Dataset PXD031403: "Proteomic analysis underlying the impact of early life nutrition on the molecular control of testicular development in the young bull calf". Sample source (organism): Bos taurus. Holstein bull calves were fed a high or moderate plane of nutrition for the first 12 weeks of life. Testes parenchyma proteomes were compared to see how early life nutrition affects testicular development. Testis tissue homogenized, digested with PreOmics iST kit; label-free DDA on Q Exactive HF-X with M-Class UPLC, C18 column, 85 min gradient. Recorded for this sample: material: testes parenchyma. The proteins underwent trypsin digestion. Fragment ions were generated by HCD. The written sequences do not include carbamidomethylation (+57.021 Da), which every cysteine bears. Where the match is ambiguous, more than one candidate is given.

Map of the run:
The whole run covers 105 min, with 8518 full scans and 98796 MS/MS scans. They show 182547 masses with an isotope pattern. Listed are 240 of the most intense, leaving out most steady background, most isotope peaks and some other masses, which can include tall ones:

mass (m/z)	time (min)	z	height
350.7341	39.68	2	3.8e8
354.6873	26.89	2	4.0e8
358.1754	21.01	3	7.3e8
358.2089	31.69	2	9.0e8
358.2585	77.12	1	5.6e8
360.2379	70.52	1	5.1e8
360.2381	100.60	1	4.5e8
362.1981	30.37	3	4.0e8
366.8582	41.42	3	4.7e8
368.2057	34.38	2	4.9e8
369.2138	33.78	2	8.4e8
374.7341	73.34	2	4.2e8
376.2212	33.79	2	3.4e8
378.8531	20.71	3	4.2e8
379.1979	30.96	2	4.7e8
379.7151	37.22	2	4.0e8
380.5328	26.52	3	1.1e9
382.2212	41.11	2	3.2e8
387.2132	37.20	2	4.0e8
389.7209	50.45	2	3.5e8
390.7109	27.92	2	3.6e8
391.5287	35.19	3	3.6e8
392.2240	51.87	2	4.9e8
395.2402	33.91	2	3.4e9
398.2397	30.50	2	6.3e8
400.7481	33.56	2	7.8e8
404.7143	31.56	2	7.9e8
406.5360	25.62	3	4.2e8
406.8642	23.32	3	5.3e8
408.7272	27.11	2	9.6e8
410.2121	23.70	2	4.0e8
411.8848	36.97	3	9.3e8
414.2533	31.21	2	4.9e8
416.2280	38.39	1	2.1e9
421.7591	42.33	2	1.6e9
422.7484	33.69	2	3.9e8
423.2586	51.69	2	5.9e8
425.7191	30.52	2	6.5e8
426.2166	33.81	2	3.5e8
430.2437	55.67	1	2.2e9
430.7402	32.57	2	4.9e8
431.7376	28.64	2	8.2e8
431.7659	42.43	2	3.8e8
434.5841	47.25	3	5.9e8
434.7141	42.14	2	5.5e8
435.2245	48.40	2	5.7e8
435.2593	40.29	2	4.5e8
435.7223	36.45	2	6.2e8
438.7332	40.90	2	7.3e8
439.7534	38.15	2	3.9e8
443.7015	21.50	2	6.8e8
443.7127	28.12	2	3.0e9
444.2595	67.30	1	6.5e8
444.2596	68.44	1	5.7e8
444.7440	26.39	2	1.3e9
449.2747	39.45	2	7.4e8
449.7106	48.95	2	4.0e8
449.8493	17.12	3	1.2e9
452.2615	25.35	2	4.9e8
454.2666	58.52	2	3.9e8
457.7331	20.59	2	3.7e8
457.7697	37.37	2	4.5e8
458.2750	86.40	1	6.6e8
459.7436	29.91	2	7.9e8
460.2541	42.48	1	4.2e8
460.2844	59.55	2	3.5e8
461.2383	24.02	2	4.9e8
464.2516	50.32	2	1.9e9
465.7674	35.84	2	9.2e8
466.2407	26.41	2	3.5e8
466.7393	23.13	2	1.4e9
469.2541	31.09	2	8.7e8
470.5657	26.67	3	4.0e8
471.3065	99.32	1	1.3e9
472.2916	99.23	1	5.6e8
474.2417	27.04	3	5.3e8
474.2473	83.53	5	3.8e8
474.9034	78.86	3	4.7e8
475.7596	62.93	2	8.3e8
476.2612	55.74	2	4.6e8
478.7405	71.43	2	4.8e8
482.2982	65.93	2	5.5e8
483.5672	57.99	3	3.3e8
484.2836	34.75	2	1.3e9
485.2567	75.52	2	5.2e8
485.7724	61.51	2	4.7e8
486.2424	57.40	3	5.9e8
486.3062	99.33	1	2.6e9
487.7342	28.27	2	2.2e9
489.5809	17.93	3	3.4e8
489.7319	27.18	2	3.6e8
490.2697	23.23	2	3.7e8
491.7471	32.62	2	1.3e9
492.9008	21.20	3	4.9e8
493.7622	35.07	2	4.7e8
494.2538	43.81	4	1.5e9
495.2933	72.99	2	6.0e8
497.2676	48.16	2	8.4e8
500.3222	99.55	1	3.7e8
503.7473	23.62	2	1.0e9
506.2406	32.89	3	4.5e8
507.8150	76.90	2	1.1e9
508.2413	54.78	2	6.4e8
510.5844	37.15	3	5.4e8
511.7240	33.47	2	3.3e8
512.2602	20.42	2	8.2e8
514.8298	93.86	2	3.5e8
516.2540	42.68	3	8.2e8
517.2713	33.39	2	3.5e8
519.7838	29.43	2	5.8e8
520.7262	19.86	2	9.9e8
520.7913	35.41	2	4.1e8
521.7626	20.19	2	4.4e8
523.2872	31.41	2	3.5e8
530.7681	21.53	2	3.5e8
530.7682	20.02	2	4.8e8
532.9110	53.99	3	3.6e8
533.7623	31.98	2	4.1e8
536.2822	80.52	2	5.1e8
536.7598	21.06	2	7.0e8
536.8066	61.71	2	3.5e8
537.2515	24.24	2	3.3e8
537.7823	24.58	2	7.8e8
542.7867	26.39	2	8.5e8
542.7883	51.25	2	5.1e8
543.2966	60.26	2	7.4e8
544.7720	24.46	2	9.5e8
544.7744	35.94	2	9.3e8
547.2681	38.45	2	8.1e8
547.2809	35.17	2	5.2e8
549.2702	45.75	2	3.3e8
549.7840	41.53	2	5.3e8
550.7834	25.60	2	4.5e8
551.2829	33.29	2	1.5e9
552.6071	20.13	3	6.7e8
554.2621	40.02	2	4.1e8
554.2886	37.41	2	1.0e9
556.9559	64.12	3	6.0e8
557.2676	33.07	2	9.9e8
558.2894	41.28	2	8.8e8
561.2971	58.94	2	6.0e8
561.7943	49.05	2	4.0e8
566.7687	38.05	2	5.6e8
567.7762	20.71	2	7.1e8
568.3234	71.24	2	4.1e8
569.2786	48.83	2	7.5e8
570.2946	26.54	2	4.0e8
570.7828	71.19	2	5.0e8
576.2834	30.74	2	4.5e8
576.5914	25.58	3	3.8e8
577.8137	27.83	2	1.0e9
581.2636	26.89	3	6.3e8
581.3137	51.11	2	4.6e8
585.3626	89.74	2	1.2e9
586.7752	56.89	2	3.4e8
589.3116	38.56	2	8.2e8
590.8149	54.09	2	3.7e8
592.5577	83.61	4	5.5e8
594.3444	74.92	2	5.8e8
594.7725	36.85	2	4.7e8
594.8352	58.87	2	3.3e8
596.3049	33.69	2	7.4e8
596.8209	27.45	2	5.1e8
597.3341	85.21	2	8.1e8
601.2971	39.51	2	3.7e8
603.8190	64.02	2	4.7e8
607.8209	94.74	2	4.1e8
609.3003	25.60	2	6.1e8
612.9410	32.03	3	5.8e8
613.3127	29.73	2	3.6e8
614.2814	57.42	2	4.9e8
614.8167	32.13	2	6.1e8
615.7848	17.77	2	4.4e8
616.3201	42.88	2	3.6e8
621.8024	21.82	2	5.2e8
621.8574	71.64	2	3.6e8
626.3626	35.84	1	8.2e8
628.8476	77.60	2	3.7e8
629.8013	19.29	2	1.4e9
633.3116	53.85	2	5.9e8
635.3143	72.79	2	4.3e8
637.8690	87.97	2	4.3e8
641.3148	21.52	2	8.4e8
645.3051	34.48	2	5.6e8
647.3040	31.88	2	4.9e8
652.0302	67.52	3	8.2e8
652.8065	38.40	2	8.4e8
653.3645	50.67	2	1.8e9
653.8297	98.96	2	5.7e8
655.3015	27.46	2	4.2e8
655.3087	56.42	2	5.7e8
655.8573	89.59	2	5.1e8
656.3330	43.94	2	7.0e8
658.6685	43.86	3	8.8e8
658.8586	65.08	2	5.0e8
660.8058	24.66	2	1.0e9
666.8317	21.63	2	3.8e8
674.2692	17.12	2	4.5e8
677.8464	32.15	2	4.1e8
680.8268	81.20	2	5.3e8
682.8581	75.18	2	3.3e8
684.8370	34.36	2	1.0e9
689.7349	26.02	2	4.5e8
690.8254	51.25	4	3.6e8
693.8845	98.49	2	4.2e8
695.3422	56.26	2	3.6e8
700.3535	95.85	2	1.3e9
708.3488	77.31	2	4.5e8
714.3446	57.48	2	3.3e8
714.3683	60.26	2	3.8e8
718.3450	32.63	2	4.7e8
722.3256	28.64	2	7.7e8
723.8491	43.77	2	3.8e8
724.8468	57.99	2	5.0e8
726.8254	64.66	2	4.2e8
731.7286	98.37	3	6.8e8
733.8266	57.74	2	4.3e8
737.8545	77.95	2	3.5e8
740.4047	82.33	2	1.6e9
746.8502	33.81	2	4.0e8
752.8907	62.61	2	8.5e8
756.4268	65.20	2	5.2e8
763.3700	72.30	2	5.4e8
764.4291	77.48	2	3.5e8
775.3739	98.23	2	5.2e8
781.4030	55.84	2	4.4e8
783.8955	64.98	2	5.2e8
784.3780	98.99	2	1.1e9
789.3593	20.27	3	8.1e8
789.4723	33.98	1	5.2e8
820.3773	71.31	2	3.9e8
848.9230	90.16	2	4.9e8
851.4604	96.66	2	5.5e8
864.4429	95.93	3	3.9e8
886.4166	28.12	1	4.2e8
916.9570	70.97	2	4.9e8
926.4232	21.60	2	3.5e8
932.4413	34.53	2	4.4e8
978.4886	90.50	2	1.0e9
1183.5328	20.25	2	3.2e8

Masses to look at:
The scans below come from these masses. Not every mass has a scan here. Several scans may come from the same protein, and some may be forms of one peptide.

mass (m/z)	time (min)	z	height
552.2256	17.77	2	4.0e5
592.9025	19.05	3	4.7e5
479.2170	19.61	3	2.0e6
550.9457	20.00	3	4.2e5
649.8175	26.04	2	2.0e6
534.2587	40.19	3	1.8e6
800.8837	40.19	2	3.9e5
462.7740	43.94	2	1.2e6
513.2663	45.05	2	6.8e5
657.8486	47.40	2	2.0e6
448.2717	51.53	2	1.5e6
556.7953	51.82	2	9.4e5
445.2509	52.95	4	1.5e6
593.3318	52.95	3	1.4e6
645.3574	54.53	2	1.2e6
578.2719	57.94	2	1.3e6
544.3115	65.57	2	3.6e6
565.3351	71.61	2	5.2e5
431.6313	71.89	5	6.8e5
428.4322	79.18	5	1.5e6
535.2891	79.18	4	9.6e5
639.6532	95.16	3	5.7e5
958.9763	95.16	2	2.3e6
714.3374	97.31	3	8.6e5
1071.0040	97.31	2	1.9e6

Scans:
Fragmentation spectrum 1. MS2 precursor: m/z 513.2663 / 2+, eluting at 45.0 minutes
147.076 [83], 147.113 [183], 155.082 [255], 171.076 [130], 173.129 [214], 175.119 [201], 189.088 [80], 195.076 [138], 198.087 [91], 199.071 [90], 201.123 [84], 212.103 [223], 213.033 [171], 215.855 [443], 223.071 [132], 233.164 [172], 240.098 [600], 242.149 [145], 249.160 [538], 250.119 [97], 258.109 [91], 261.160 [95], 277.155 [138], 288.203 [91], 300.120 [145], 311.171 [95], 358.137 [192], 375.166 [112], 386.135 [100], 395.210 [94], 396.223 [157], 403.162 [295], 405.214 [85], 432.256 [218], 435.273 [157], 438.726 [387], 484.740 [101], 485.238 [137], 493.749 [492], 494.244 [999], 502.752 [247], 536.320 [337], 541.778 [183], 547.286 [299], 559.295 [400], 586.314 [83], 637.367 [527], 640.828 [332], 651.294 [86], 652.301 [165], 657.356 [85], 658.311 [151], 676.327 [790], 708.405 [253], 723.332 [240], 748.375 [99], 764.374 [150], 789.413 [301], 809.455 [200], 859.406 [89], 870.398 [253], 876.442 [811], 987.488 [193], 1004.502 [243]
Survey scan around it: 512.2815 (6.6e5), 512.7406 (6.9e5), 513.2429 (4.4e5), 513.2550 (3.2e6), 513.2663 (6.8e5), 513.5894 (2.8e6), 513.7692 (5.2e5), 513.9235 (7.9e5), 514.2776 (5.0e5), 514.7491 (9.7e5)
Leading candidate: ESTATTFLR 0.99
Fragment annotation:
175.119: y1+
189.088: a2+
199.071: b2-H2O+
288.203: y2+
300.120: b3-H2O+
396.223: y7-H2O++
435.273: y3+
536.320: y4+
637.367: y5+
708.405: y6+
809.455: y7+
Further peaks fit a co-eluting peptide: EQYLQSIEDREK (3+, m/z 513.26): y1+ 147.113, b2+ 258.109, y3+ 432.256, y4+ 547.286, y5+ 676.327, y6+ 789.413, y7+ 876.442, y8+ 1004.502

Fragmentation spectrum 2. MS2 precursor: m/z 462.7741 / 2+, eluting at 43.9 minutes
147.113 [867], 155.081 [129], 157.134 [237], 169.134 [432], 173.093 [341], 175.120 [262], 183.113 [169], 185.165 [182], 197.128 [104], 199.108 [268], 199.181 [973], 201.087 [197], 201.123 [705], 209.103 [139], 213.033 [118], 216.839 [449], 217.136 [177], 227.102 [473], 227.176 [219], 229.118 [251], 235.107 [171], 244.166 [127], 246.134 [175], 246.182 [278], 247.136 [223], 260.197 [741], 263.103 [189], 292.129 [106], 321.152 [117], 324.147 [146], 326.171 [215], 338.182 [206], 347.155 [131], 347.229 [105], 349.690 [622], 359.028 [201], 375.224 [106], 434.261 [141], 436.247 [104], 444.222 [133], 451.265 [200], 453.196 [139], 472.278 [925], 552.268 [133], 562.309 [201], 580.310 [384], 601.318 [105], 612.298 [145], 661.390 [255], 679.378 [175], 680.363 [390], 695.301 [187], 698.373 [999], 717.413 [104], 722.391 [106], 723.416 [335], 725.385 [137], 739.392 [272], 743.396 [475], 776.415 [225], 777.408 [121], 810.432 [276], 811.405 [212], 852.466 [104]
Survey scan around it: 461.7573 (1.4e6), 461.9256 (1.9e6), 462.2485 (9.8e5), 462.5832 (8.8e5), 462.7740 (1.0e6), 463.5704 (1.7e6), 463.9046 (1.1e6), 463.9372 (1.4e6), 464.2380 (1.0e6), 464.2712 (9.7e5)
Leading candidate: LIPEPEVK 0.99
Fragment annotation:
147.113: y1+
199.181: a2+
227.176: b2+
246.182: y2+
326.171: PEV internal
349.690: y6++
375.224: y3+
453.196: PEPE internal
472.278: y4+
552.268: PEPEV internal
601.318: y5+
680.363: y6-H2O+
698.373: y6+

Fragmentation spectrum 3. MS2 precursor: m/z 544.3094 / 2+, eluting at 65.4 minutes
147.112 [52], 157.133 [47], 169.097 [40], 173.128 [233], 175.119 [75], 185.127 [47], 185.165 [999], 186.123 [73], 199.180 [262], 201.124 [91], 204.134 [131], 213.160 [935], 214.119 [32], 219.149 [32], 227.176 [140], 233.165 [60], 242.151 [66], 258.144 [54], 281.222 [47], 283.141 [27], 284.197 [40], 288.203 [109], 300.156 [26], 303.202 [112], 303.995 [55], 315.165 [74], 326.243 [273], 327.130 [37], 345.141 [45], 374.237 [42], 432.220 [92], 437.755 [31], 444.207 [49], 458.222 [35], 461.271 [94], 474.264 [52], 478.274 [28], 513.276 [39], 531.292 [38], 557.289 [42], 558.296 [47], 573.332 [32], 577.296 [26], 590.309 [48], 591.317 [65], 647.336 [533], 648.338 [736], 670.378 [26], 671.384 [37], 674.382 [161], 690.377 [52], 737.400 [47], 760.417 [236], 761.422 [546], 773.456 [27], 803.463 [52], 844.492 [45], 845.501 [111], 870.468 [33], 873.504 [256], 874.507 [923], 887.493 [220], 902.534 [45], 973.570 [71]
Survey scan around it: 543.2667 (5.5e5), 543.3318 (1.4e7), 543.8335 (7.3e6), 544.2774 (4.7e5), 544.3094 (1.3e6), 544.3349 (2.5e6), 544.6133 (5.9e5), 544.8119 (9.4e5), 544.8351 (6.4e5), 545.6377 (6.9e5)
Leading candidate: TVNVSLADLR 0.90
Fragment annotation:
173.128: a2+
175.119: y1+
201.124: b2+
288.203: y2+
315.165: b3+
474.264: y4+
674.382: y6+
773.456: y7+
870.468: y8-NH3+
887.493: y8+

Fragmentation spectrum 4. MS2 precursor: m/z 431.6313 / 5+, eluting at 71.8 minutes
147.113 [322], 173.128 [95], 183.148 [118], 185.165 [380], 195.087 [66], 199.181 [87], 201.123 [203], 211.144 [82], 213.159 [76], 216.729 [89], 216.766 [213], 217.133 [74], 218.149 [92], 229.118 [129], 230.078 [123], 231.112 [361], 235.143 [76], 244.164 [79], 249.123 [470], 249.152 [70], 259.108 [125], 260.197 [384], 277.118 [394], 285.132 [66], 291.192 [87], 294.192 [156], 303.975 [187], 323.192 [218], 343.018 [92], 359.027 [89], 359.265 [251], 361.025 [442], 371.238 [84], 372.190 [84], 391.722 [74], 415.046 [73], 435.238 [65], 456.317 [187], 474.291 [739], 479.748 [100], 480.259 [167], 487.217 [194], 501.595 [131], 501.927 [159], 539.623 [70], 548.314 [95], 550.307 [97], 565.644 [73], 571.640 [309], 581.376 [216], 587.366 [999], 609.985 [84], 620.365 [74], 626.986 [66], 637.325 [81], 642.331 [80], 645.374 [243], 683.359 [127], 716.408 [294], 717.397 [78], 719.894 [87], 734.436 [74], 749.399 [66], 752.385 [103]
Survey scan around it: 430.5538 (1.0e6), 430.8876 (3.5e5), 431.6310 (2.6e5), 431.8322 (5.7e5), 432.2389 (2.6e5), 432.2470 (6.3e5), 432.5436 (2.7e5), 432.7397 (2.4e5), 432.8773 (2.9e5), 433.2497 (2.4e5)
Leading candidate: VINDPIHGHIEFHPLLM[+15.9949]R 0.99
Fragment annotation:
185.165: a2+
213.159: b2+
291.192: y5-CH4SO++
323.192: y5++
371.238: y3-CH4SO+
391.722: y6++
435.238: y3+
501.595: y12+++
501.927: y12+++ iso1
571.640: y14+++
581.376: y5-CH4SO+
609.985: y15+++
645.374: y5+
683.359: y11++

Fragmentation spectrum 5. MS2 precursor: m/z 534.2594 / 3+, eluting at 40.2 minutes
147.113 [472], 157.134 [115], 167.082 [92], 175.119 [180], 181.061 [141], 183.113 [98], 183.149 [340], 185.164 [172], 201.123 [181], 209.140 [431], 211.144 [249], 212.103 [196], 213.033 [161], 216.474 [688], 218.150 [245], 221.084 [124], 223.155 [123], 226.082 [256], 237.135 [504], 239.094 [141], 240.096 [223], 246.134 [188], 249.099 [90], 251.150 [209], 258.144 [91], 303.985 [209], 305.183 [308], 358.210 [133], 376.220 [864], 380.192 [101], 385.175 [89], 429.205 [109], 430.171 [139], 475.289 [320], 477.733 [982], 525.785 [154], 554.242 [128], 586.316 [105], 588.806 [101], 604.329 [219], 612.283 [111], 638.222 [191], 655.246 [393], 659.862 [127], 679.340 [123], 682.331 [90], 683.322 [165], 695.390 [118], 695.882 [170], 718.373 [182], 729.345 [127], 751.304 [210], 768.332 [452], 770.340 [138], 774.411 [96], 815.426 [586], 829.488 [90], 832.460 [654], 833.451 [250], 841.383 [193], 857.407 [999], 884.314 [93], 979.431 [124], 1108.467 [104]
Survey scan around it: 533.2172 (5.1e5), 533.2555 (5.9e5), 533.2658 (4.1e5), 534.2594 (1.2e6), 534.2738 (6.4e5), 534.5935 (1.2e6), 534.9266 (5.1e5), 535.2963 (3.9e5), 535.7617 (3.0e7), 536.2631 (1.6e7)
Leading candidate: ENYEHLPNEVASAK 0.99
Fragment annotation:
147.113: y1+
201.123: y2-NH3+
218.150: y2+
226.082: b2-H2O+
258.144: VAS internal
305.183: y3+
358.210: y4-H2O+
376.220: y4+
380.192: EHL internal
430.171: YEH internal
475.289: y5+
586.316: y6-H2O+
588.806: y11-H2O++
604.329: y6+
655.246: b5-H2O+
679.340: y12++
718.373: y7+
768.332: b6-H2O+
815.426: y8+
979.431: b8-H2O+
1108.467: b9-H2O+

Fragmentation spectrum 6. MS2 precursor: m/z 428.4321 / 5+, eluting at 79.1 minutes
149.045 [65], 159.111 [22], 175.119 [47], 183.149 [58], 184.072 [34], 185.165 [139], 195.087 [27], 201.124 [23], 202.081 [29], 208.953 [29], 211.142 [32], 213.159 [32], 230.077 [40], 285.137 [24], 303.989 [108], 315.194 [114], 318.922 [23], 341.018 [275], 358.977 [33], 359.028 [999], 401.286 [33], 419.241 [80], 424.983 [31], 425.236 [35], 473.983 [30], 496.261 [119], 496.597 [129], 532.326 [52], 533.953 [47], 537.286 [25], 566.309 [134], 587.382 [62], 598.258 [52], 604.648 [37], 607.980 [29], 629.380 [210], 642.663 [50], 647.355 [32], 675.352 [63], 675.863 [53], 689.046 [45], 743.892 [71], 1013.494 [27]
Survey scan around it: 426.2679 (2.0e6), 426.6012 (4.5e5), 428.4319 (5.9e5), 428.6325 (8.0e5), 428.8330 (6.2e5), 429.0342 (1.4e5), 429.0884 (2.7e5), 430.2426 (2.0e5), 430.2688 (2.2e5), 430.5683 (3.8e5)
Against scan 4, the neutral mass is about 16.00 Da lighter. The peaks in common include that scan's b2+. Moved by the same mass, divided by the ion's charge: scan 4's y3+ to 419.241, y5+ to 629.380, y5++ to 315.194, y11++ to 675.352, y12+++ to 496.261.
Leading candidate: VINDPIHGHIEFHPLLMR 0.99
Fragment annotation:
175.119: y1+
185.165: a2+
213.159: b2+
315.194: y5++
419.241: y3+
496.261: y12+++
496.597: y12+++ iso1
532.326: y4+
533.953: y13+++
566.309: y14+++
604.648: y15+++
629.380: y5+
642.663: y16+++
675.352: y11++
743.892: y12++

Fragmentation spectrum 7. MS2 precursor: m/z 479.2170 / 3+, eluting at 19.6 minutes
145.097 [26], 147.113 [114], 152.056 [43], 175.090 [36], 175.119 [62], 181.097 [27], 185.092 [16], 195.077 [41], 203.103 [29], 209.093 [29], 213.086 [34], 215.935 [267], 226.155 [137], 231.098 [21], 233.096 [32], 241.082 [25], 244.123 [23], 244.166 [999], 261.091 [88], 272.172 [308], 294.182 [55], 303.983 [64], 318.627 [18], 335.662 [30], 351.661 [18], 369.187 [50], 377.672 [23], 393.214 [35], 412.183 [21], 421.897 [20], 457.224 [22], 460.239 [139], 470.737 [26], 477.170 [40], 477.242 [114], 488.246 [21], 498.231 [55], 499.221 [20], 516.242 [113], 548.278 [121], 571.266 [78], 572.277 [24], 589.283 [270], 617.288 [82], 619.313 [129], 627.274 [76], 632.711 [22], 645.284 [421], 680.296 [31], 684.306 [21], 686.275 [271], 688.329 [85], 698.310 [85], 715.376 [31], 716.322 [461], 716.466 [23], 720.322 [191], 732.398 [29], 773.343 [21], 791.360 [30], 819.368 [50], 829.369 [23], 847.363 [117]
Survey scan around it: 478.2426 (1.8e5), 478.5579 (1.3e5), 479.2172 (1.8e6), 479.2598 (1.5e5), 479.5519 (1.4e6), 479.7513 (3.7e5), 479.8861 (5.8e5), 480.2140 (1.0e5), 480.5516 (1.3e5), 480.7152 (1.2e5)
Leading candidate: ERTEEAMETDPK 0.99
Fragment annotation:
147.113: y1+
185.092: DP-CO internal
203.103: TE-CO internal
213.086: DP internal
226.155: y2-H2O+
231.098: TE internal
233.096: ME-CO internal
244.166: y2+
261.091: ME internal
351.661: y6-H2O++
369.187: b3-H2O+
460.239: y4+
488.246: a4+
498.231: b4-H2O+
516.242: b4+
589.283: y5+
617.288: a5+
627.274: b5-H2O+
645.284: b5+
688.329: a6+
698.310: b6-H2O+
716.322: b6+
720.322: y6+
773.343: y7-H2O+
791.360: y7+
819.368: a7+
847.363: b7+

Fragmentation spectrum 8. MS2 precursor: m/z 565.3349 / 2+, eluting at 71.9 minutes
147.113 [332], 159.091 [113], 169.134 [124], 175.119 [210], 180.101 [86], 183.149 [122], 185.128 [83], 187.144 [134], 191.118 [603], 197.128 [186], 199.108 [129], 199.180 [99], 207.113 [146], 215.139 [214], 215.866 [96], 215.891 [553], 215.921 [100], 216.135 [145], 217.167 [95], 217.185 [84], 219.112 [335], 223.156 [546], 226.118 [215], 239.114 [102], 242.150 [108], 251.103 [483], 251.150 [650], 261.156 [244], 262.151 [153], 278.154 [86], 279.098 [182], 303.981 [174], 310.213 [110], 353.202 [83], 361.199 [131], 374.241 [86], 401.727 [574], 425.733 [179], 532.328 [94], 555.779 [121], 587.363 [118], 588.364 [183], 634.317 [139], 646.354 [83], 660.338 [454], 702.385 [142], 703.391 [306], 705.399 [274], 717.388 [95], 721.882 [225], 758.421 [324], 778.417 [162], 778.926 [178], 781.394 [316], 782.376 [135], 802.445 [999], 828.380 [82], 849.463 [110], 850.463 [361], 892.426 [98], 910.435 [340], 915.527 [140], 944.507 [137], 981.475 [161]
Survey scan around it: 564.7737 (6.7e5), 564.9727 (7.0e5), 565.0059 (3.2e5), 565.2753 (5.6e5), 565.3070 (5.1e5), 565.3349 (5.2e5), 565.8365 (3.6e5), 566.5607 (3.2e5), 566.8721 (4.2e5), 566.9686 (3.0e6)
Leading candidate: LTIPPALGYGK 0.90
Fragment annotation:
147.113: y1+
187.144: a2+
197.128: b2-H2O+
215.139: b2+
242.150: ALG internal
310.213: b3-H2O+
353.202: y7++
401.727: y8++
705.399: y7+
802.445: y8+
915.527: y9+

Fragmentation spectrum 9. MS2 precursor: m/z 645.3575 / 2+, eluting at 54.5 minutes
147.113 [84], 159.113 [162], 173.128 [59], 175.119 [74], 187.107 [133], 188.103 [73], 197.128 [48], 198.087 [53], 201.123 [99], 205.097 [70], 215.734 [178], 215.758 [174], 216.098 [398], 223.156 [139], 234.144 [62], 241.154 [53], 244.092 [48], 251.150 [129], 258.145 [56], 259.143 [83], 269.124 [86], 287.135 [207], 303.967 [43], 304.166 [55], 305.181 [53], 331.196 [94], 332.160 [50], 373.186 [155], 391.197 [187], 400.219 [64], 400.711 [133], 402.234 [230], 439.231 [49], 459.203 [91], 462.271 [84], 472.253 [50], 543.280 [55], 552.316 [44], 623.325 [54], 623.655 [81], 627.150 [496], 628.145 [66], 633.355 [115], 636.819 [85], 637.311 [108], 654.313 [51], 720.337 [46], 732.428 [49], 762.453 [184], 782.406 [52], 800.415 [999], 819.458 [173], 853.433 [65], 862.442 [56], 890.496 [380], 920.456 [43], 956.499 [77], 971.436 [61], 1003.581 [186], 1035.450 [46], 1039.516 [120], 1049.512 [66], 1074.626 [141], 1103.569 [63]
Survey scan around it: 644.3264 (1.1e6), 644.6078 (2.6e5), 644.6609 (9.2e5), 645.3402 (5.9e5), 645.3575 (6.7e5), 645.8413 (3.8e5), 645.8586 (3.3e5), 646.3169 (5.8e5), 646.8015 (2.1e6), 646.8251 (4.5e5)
Leading candidate: NTAIASVSQLASK 0.99
Fragment annotation:
147.113: y1+
188.103: a2+
198.087: b2-H2O+
216.098: b2+
234.144: y2+
258.145: ASV internal
259.143: a3+
269.124: b3-H2O+
287.135: b3+
305.181: y3+
400.219: b4+
633.355: y6+
732.428: y7+
819.458: y8+
890.496: y9+
1003.581: y10+
1074.626: y11+
Further peaks fit a co-eluting peptide: SVFGVPATEPASK (2+, m/z 645.34): b2+ 187.107, b4+ 391.197, y4+ 402.234, y8+ 800.415, y11+ 1103.569

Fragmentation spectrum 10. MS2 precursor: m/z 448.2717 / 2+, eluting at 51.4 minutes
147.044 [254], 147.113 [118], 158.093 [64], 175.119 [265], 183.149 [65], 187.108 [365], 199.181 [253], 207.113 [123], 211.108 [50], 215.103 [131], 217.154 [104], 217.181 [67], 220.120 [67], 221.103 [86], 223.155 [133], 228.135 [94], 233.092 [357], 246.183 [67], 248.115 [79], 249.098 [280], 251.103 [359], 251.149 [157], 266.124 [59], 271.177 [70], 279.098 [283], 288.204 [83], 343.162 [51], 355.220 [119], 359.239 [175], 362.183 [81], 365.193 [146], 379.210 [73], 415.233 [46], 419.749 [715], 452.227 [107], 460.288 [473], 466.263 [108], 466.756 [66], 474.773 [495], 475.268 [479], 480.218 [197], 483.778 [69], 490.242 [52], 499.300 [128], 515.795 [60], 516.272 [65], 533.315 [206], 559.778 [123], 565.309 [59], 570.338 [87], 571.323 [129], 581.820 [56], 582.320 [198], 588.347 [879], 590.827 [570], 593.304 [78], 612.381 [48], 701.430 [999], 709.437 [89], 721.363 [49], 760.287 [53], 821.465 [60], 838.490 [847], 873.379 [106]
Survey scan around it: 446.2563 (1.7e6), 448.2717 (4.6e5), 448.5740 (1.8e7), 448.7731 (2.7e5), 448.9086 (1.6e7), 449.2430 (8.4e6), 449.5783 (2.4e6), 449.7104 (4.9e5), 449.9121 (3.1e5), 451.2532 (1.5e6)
Leading candidate: VSPINLPR 0.90
Fragment annotation:
158.093: y1-NH3+
175.119: y1+
187.108: b2+
355.220: y6++
499.300: y4+
612.381: y5+
709.437: y6+

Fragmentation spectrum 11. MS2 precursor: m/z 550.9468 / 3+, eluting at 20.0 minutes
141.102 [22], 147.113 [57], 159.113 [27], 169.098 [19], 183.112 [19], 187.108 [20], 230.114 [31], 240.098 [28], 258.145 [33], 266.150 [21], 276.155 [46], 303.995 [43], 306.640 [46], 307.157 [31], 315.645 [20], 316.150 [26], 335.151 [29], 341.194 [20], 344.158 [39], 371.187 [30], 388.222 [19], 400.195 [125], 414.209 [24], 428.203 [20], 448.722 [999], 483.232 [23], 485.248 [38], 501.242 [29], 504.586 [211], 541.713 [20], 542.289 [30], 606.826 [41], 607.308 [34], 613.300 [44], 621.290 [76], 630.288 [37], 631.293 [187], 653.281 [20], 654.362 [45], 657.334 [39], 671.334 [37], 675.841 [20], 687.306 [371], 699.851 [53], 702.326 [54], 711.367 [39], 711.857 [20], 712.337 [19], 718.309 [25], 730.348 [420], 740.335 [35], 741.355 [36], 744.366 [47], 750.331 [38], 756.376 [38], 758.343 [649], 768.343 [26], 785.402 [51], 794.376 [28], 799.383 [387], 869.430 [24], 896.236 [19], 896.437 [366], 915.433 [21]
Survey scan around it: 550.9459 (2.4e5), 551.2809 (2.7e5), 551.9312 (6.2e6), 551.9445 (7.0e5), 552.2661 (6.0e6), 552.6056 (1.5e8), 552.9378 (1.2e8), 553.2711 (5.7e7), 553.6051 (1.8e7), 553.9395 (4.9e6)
Leading candidate: TQAHENIIHSSGATGK 0.55; else another sequence or form 0.45
Fragment annotation:
147.113: y1+
187.108: y2-NH3+
230.114: b2+
607.308: y7+
675.841: y13++
711.367: y14++
744.366: y8+
794.376: b7+

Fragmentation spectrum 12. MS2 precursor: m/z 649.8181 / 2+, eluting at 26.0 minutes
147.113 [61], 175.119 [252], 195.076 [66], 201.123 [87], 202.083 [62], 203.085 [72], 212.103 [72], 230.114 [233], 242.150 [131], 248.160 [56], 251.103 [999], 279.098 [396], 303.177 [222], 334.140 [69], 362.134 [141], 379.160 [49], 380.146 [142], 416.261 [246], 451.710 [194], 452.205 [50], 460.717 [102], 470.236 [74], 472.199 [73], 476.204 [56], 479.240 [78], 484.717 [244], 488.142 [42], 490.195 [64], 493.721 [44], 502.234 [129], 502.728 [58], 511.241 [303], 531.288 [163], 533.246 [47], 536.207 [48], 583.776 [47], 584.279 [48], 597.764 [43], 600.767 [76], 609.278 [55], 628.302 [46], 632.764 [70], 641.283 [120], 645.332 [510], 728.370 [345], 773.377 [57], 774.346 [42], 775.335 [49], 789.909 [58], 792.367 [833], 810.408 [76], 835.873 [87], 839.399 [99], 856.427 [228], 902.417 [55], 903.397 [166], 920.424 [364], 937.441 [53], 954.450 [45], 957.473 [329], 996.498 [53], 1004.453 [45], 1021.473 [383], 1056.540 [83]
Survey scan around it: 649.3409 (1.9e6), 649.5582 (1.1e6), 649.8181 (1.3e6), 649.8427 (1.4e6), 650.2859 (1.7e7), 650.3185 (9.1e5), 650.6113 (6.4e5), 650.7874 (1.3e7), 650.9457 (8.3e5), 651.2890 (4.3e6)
Leading candidate: SNTSVNTM[+15.9949]LTSK 0.90
Fragment annotation:
147.113: y1+
202.083: b2+
472.199: b5-NH3+
810.408: y7+
996.498: y9+
Further peaks fit a co-eluting peptide: DYTQM[+15.9949]NDLQR (2+, m/z 650.29): y1+ 175.119, b2+ 279.098, y2+ 303.177, b3+ 380.146, y3+ 416.261, y4+ 531.288, y5+ 645.332, y6+ 792.367, y7+ 920.424, y8+ 1021.473

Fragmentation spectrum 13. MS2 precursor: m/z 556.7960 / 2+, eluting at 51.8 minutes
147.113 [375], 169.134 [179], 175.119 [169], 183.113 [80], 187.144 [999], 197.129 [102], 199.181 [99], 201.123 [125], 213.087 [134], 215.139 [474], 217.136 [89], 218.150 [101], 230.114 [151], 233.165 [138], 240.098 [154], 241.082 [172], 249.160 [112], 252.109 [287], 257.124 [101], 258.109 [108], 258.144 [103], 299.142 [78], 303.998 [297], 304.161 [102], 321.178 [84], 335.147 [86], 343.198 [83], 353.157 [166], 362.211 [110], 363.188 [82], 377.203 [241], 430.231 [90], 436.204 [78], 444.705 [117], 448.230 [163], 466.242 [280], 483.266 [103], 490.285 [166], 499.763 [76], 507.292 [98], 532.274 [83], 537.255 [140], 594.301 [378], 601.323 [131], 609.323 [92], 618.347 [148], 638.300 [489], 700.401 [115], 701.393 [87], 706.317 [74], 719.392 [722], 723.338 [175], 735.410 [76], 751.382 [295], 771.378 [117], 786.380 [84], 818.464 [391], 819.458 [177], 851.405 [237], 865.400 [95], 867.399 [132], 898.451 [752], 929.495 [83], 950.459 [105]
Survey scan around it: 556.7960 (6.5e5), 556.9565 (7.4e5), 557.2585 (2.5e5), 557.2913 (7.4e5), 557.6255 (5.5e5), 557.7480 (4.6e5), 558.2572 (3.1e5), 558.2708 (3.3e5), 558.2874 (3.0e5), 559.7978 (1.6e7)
Leading candidate: TLFITTDSSK 0.99
Fragment annotation:
147.113: y1+
187.144: a2+
197.129: b2-H2O+
215.139: b2+
321.178: y3+
362.211: b3+
436.204: y4+
537.255: y5+
638.300: y6+
751.382: y7+
898.451: y8+
Further peaks fit a co-eluting peptide: NHTLQEQVTQLTEK (3+, m/z 556.96): b2+ 252.109, b3+ 353.157, y3+ 377.203, b4+ 466.242, y4+ 490.285, b5+ 594.301, y5+ 618.347, y6+ 719.392, b6+ 723.338, y7+ 818.464, b7+ 851.405

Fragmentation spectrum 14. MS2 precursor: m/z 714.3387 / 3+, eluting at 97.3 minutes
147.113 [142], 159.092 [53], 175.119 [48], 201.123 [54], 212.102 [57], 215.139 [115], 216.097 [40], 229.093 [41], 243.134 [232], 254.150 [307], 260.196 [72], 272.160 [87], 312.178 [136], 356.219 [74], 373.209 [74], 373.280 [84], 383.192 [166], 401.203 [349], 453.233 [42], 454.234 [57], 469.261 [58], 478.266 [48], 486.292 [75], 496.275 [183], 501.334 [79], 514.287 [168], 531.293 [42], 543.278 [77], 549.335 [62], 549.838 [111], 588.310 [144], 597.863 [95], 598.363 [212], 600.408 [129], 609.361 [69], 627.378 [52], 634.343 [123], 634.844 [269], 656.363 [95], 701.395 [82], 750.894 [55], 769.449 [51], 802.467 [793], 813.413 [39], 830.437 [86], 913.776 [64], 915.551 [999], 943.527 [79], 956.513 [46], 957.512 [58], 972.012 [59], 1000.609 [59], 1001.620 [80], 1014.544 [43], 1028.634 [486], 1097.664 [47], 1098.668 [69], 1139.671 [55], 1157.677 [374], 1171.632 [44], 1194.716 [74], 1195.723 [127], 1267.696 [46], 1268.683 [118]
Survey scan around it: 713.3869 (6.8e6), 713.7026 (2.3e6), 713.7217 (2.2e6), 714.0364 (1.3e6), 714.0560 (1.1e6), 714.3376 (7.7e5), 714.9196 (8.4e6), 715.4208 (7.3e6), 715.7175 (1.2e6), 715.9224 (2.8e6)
Leading candidate: EMQDAFQNAYLELGGLGER 0.90
Fragment annotation:
175.119: y1+
531.293: y5+
588.310: y6+
701.395: y7+
813.413: y8-NH3+
830.437: y8+
943.527: y9+
Further peaks fit a co-eluting peptide: GTIEILSDVQLIK (2+, m/z 714.92): y1+ 147.113, y2+ 260.196, b3+ 272.160, y3+ 373.280, b4+ 401.203, b5+ 514.287, y5+ 600.408, y7+ 802.467, y8+ 915.551, y9+ 1028.634, y10+ 1157.677

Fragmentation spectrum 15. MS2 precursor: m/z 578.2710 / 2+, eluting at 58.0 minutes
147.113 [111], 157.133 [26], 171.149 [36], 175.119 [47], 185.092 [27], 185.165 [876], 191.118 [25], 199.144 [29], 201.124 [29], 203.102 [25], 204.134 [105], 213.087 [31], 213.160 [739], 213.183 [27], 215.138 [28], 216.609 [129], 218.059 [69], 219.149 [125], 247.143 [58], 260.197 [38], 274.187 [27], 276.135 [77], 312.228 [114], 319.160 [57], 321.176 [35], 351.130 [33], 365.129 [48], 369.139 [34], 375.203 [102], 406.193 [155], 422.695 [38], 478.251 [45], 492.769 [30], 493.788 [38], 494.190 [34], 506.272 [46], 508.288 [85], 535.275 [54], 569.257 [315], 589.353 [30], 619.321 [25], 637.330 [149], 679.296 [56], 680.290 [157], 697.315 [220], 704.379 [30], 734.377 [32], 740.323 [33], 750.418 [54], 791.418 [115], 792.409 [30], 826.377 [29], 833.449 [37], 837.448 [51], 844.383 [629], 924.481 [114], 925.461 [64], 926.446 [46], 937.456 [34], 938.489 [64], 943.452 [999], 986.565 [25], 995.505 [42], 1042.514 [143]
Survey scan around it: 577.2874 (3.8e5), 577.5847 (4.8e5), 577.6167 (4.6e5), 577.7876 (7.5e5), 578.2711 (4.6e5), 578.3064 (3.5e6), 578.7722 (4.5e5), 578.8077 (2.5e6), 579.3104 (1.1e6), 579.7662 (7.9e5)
Leading candidate: CGFSDSELLK 0.90
Fragment annotation:
147.113: y1+
218.059: b2+
260.197: y2+
365.129: b3+
589.353: y5+
704.379: y6+
791.418: y7+
938.489: y8+
995.505: y9+

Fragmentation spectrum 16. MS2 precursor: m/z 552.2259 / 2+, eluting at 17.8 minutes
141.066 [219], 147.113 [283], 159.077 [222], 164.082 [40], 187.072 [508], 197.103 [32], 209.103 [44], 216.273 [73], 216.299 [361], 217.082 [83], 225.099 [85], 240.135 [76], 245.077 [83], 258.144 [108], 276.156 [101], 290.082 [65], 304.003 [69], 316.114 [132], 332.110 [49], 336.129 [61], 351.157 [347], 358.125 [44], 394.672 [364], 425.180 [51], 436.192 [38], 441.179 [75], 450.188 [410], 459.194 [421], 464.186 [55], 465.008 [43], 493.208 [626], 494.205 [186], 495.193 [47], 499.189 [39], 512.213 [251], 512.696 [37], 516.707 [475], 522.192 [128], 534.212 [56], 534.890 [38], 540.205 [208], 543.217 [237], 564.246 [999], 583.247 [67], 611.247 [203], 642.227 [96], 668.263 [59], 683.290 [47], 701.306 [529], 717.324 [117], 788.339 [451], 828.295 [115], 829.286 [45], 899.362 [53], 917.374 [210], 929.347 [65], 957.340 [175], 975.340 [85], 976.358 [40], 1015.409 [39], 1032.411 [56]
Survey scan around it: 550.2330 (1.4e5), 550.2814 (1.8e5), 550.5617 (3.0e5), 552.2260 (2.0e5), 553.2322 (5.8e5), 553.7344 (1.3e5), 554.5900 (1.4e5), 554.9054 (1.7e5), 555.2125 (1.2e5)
Leading candidate: WSCPHCEK 0.30; else another sequence or form 0.70
Fragment annotation:
147.113: y1+
258.144: y2-H2O+
276.156: y2+
436.192: y3+
543.217: prec-H2O++
668.263: b5+
828.295: b6+
899.362: y7-H2O+
917.374: y7+
929.347: a7+
957.340: b7+

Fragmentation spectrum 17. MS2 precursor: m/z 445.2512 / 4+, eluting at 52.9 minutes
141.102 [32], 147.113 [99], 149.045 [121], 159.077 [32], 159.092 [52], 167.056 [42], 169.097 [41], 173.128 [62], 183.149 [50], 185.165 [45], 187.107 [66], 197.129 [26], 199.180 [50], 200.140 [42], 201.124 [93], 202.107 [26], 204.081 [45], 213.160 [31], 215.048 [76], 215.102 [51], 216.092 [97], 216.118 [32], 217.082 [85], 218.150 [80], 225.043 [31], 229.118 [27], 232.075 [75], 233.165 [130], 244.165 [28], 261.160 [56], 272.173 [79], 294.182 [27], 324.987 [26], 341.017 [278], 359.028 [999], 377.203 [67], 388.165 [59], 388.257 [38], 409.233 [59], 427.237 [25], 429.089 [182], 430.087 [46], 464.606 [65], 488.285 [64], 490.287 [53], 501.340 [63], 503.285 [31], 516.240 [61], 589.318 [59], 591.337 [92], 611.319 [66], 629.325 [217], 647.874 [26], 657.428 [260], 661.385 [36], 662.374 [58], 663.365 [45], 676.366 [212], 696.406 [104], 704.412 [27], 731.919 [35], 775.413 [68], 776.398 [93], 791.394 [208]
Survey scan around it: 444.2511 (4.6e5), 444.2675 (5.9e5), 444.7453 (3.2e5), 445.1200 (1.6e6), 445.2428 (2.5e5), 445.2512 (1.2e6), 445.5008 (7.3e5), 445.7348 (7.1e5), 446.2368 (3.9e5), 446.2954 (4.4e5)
Leading candidate: VTDAPIHITRDELVAK 0.90
Fragment annotation:
147.113: y1+
173.128: a2+
200.140: y2-H2O+
201.124: b2+
218.150: y2+
464.606: y12+++
488.285: y13+++
591.337: y10++
647.874: y11++
696.406: y12++
731.919: y13++
Further peaks fit a co-eluting peptide: VDWLTEK (2+, m/z 445.73): b2+ 215.102, y3+ 377.203, y4+ 490.287, y5+ 676.366, y6+ 791.394

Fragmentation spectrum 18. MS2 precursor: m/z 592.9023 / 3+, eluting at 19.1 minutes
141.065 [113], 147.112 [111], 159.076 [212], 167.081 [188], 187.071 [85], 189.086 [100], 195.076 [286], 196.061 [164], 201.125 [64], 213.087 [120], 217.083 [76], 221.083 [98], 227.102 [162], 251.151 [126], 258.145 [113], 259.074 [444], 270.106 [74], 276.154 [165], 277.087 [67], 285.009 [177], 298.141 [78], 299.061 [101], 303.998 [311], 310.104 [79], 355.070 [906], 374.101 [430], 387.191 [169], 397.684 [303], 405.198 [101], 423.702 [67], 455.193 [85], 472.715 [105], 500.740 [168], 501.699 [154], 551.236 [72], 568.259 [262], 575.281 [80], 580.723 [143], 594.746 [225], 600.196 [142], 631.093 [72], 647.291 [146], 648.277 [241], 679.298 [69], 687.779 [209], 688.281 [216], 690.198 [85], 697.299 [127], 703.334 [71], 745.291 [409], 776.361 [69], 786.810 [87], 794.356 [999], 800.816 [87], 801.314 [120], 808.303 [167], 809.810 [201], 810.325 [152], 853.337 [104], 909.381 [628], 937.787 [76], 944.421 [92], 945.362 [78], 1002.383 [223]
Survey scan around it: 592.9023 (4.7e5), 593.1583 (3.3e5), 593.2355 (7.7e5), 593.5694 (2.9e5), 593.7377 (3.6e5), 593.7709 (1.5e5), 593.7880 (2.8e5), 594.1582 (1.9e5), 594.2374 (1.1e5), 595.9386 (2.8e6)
Leading candidate: ASEDGESVGHCPSCQ[+0.9840]R 0.90
Fragment annotation:
141.065: b2-H2O+
159.076: b2+
270.106: b3-H2O+
501.699: y8++
551.236: y9++
594.746: y10++
648.277: y5+
687.779: y12++
688.281: y12++ iso1
745.291: y13++
800.816: y14-H2O++
801.314: y14-NH3++
808.303: y6+
809.810: y14++
853.337: y15++
945.362: y7+
1002.383: y8+

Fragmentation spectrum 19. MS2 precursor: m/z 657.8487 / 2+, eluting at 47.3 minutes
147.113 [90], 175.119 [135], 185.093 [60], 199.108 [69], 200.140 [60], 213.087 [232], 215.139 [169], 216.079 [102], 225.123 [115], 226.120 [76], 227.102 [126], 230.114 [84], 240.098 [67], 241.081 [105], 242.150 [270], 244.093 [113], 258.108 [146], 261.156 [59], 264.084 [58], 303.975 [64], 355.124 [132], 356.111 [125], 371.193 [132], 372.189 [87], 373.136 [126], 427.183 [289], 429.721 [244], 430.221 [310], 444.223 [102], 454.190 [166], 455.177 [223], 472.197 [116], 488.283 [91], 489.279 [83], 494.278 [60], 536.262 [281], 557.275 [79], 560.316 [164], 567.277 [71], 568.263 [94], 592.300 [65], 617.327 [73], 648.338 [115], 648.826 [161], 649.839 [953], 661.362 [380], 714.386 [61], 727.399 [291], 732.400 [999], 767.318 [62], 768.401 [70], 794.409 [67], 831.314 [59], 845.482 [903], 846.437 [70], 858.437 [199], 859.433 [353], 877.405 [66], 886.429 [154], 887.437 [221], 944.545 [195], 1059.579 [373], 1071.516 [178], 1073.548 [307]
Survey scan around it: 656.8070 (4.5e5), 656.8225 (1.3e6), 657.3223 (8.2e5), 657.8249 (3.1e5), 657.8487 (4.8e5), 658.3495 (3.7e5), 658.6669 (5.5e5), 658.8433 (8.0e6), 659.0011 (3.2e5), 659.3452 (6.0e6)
Leading candidate: LQEVDLEVQNK 0.90
Fragment annotation:
147.113: y1+
225.123: b2-NH3+
242.150: b2+
261.156: y2+
371.193: b3+
372.189: y3-NH3+
488.283: y4+
567.277: b5-H2O+
568.263: b5-NH3+
592.300: y10-H2O++
617.327: y5+
1073.548: y9+
Further peaks fit a co-eluting peptide: QEDVIATANLSR (2+, m/z 658.84): y1+ 175.119, b2+ 258.108, b3+ 373.136, y4+ 489.279, y5+ 560.316, y6+ 661.362, y7+ 732.400, y8+ 845.482, y10+ 1059.579

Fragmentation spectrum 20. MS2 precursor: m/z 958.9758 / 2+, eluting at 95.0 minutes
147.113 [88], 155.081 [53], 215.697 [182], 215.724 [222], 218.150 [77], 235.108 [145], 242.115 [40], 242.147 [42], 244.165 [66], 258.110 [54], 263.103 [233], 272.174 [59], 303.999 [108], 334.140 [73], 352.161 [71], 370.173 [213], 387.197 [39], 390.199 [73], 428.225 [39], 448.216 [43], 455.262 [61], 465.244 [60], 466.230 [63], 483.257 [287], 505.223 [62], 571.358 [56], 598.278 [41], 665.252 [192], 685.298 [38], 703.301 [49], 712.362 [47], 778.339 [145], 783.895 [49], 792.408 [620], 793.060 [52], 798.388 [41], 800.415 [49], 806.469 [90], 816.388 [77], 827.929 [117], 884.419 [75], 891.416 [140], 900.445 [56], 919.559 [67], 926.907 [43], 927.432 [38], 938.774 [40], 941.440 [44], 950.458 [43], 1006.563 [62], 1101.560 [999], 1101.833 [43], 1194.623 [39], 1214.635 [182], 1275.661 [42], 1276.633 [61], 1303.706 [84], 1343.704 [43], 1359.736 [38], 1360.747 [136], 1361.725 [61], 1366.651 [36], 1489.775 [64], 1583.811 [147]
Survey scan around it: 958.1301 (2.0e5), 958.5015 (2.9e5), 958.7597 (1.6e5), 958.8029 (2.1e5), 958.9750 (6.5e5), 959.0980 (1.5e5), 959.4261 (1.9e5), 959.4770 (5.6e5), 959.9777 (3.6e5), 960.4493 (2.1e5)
Leading candidate: DFAPGSQLPILLCDGDAK 0.99
Fragment annotation:
147.113: y1+
155.081: PG internal
218.150: y2+
235.108: a2+
242.115: PGS internal
263.103: b2+
334.140: b3+
370.173: PGSQ internal
390.199: y4+
483.257: PGSQL internal
505.223: y5+
665.252: y6+
685.298: b7-H2O+
703.301: b7+
778.339: y7+
783.895: y15-NH3++
792.408: y15++
816.388: b8+
827.929: y16++
891.416: y8+
950.458: prec-NH3++
1101.560: y10+
1214.635: y11+
1583.811: y15+

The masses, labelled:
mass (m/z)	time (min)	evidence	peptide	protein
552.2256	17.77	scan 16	WSCPHCEK (only a guess)	CHD4, if the peptide is right
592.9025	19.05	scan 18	ASEDGESVGHCPSCQ[+0.9840]R	CLIC3
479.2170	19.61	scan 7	ERTEEAMETDPK	CHD4
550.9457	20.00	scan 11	TQAHENIIHSSGATGK (uncertain)	CRYZ, if the peptide is right
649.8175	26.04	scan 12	SNTSVNTM[+15.9949]LTSK	CDKN2AIP
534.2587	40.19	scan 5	ENYEHLPNEVASAK	SAMHD1
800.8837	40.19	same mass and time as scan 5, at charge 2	ENYEHLPNEVASAK	SAMHD1
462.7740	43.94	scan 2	LIPEPEVK	FKBP14
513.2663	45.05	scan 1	ESTATTFLR	YIPF4
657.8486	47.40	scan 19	LQEVDLEVQNK	Granzyme B (B6DXC8)
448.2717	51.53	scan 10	VSPINLPR	Granzyme B (B6DXC8)
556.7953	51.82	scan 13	TLFITTDSSK	KDM3B
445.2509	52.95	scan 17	VTDAPIHITRDELVAK	CDKN2AIP
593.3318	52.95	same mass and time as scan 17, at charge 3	VTDAPIHITRDELVAK	CDKN2AIP
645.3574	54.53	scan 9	NTAIASVSQLASK	CDKN2AIP
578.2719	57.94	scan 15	CGFSDSELLK	SAMHD1
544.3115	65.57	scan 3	TVNVSLADLR	PLEKHA5
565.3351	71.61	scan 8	LTIPPALGYGK	FKBP14
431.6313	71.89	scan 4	VINDPIHGHIEFHPLLM[+15.9949]R	SAMHD1
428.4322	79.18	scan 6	VINDPIHGHIEFHPLLMR	SAMHD1
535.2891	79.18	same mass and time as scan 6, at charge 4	VINDPIHGHIEFHPLLMR	SAMHD1
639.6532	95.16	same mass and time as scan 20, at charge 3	DFAPGSQLPILLCDGDAK	CLIC3
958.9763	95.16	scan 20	DFAPGSQLPILLCDGDAK	CLIC3
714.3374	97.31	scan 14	EMQDAFQNAYLELGGLGER	ATP1A2
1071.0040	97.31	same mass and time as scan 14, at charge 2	EMQDAFQNAYLELGGLGER	ATP1A2

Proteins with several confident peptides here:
- Scans 2 and 8: 2 peptides of peptidylprolyl isomerase (FKBP14, A0A3Q1LWI1). These scans cover residues 21-28 and 103-113 of its 265 residues.
- Scans 4, 5, 6 and 15: 3 peptides of Deoxynucleoside triphosphate triphosphohydrolase SAMHD1 (SAMHD1, Q0VCA5). These scans cover residues 57-66, 105-122 and 459-472 of its 589 residues.
- Scans 9, 12 and 17: 3 peptides of CDKN2A interacting protein (CDKN2AIP, F1MTI2). These scans cover residues 275-290, 515-526 and 552-564 of its 746 residues.
- Scans 10 and 19: 2 peptides of Granzyme B (B6DXC8). These scans cover residues 123-130 and 159-169 of its 251 residues.
- Scans 18 and 20: 2 peptides of Chloride intracellular channel protein 3 (CLIC3, A6QL90). These scans cover residues 13-28 and 56-73 of its 237 residues.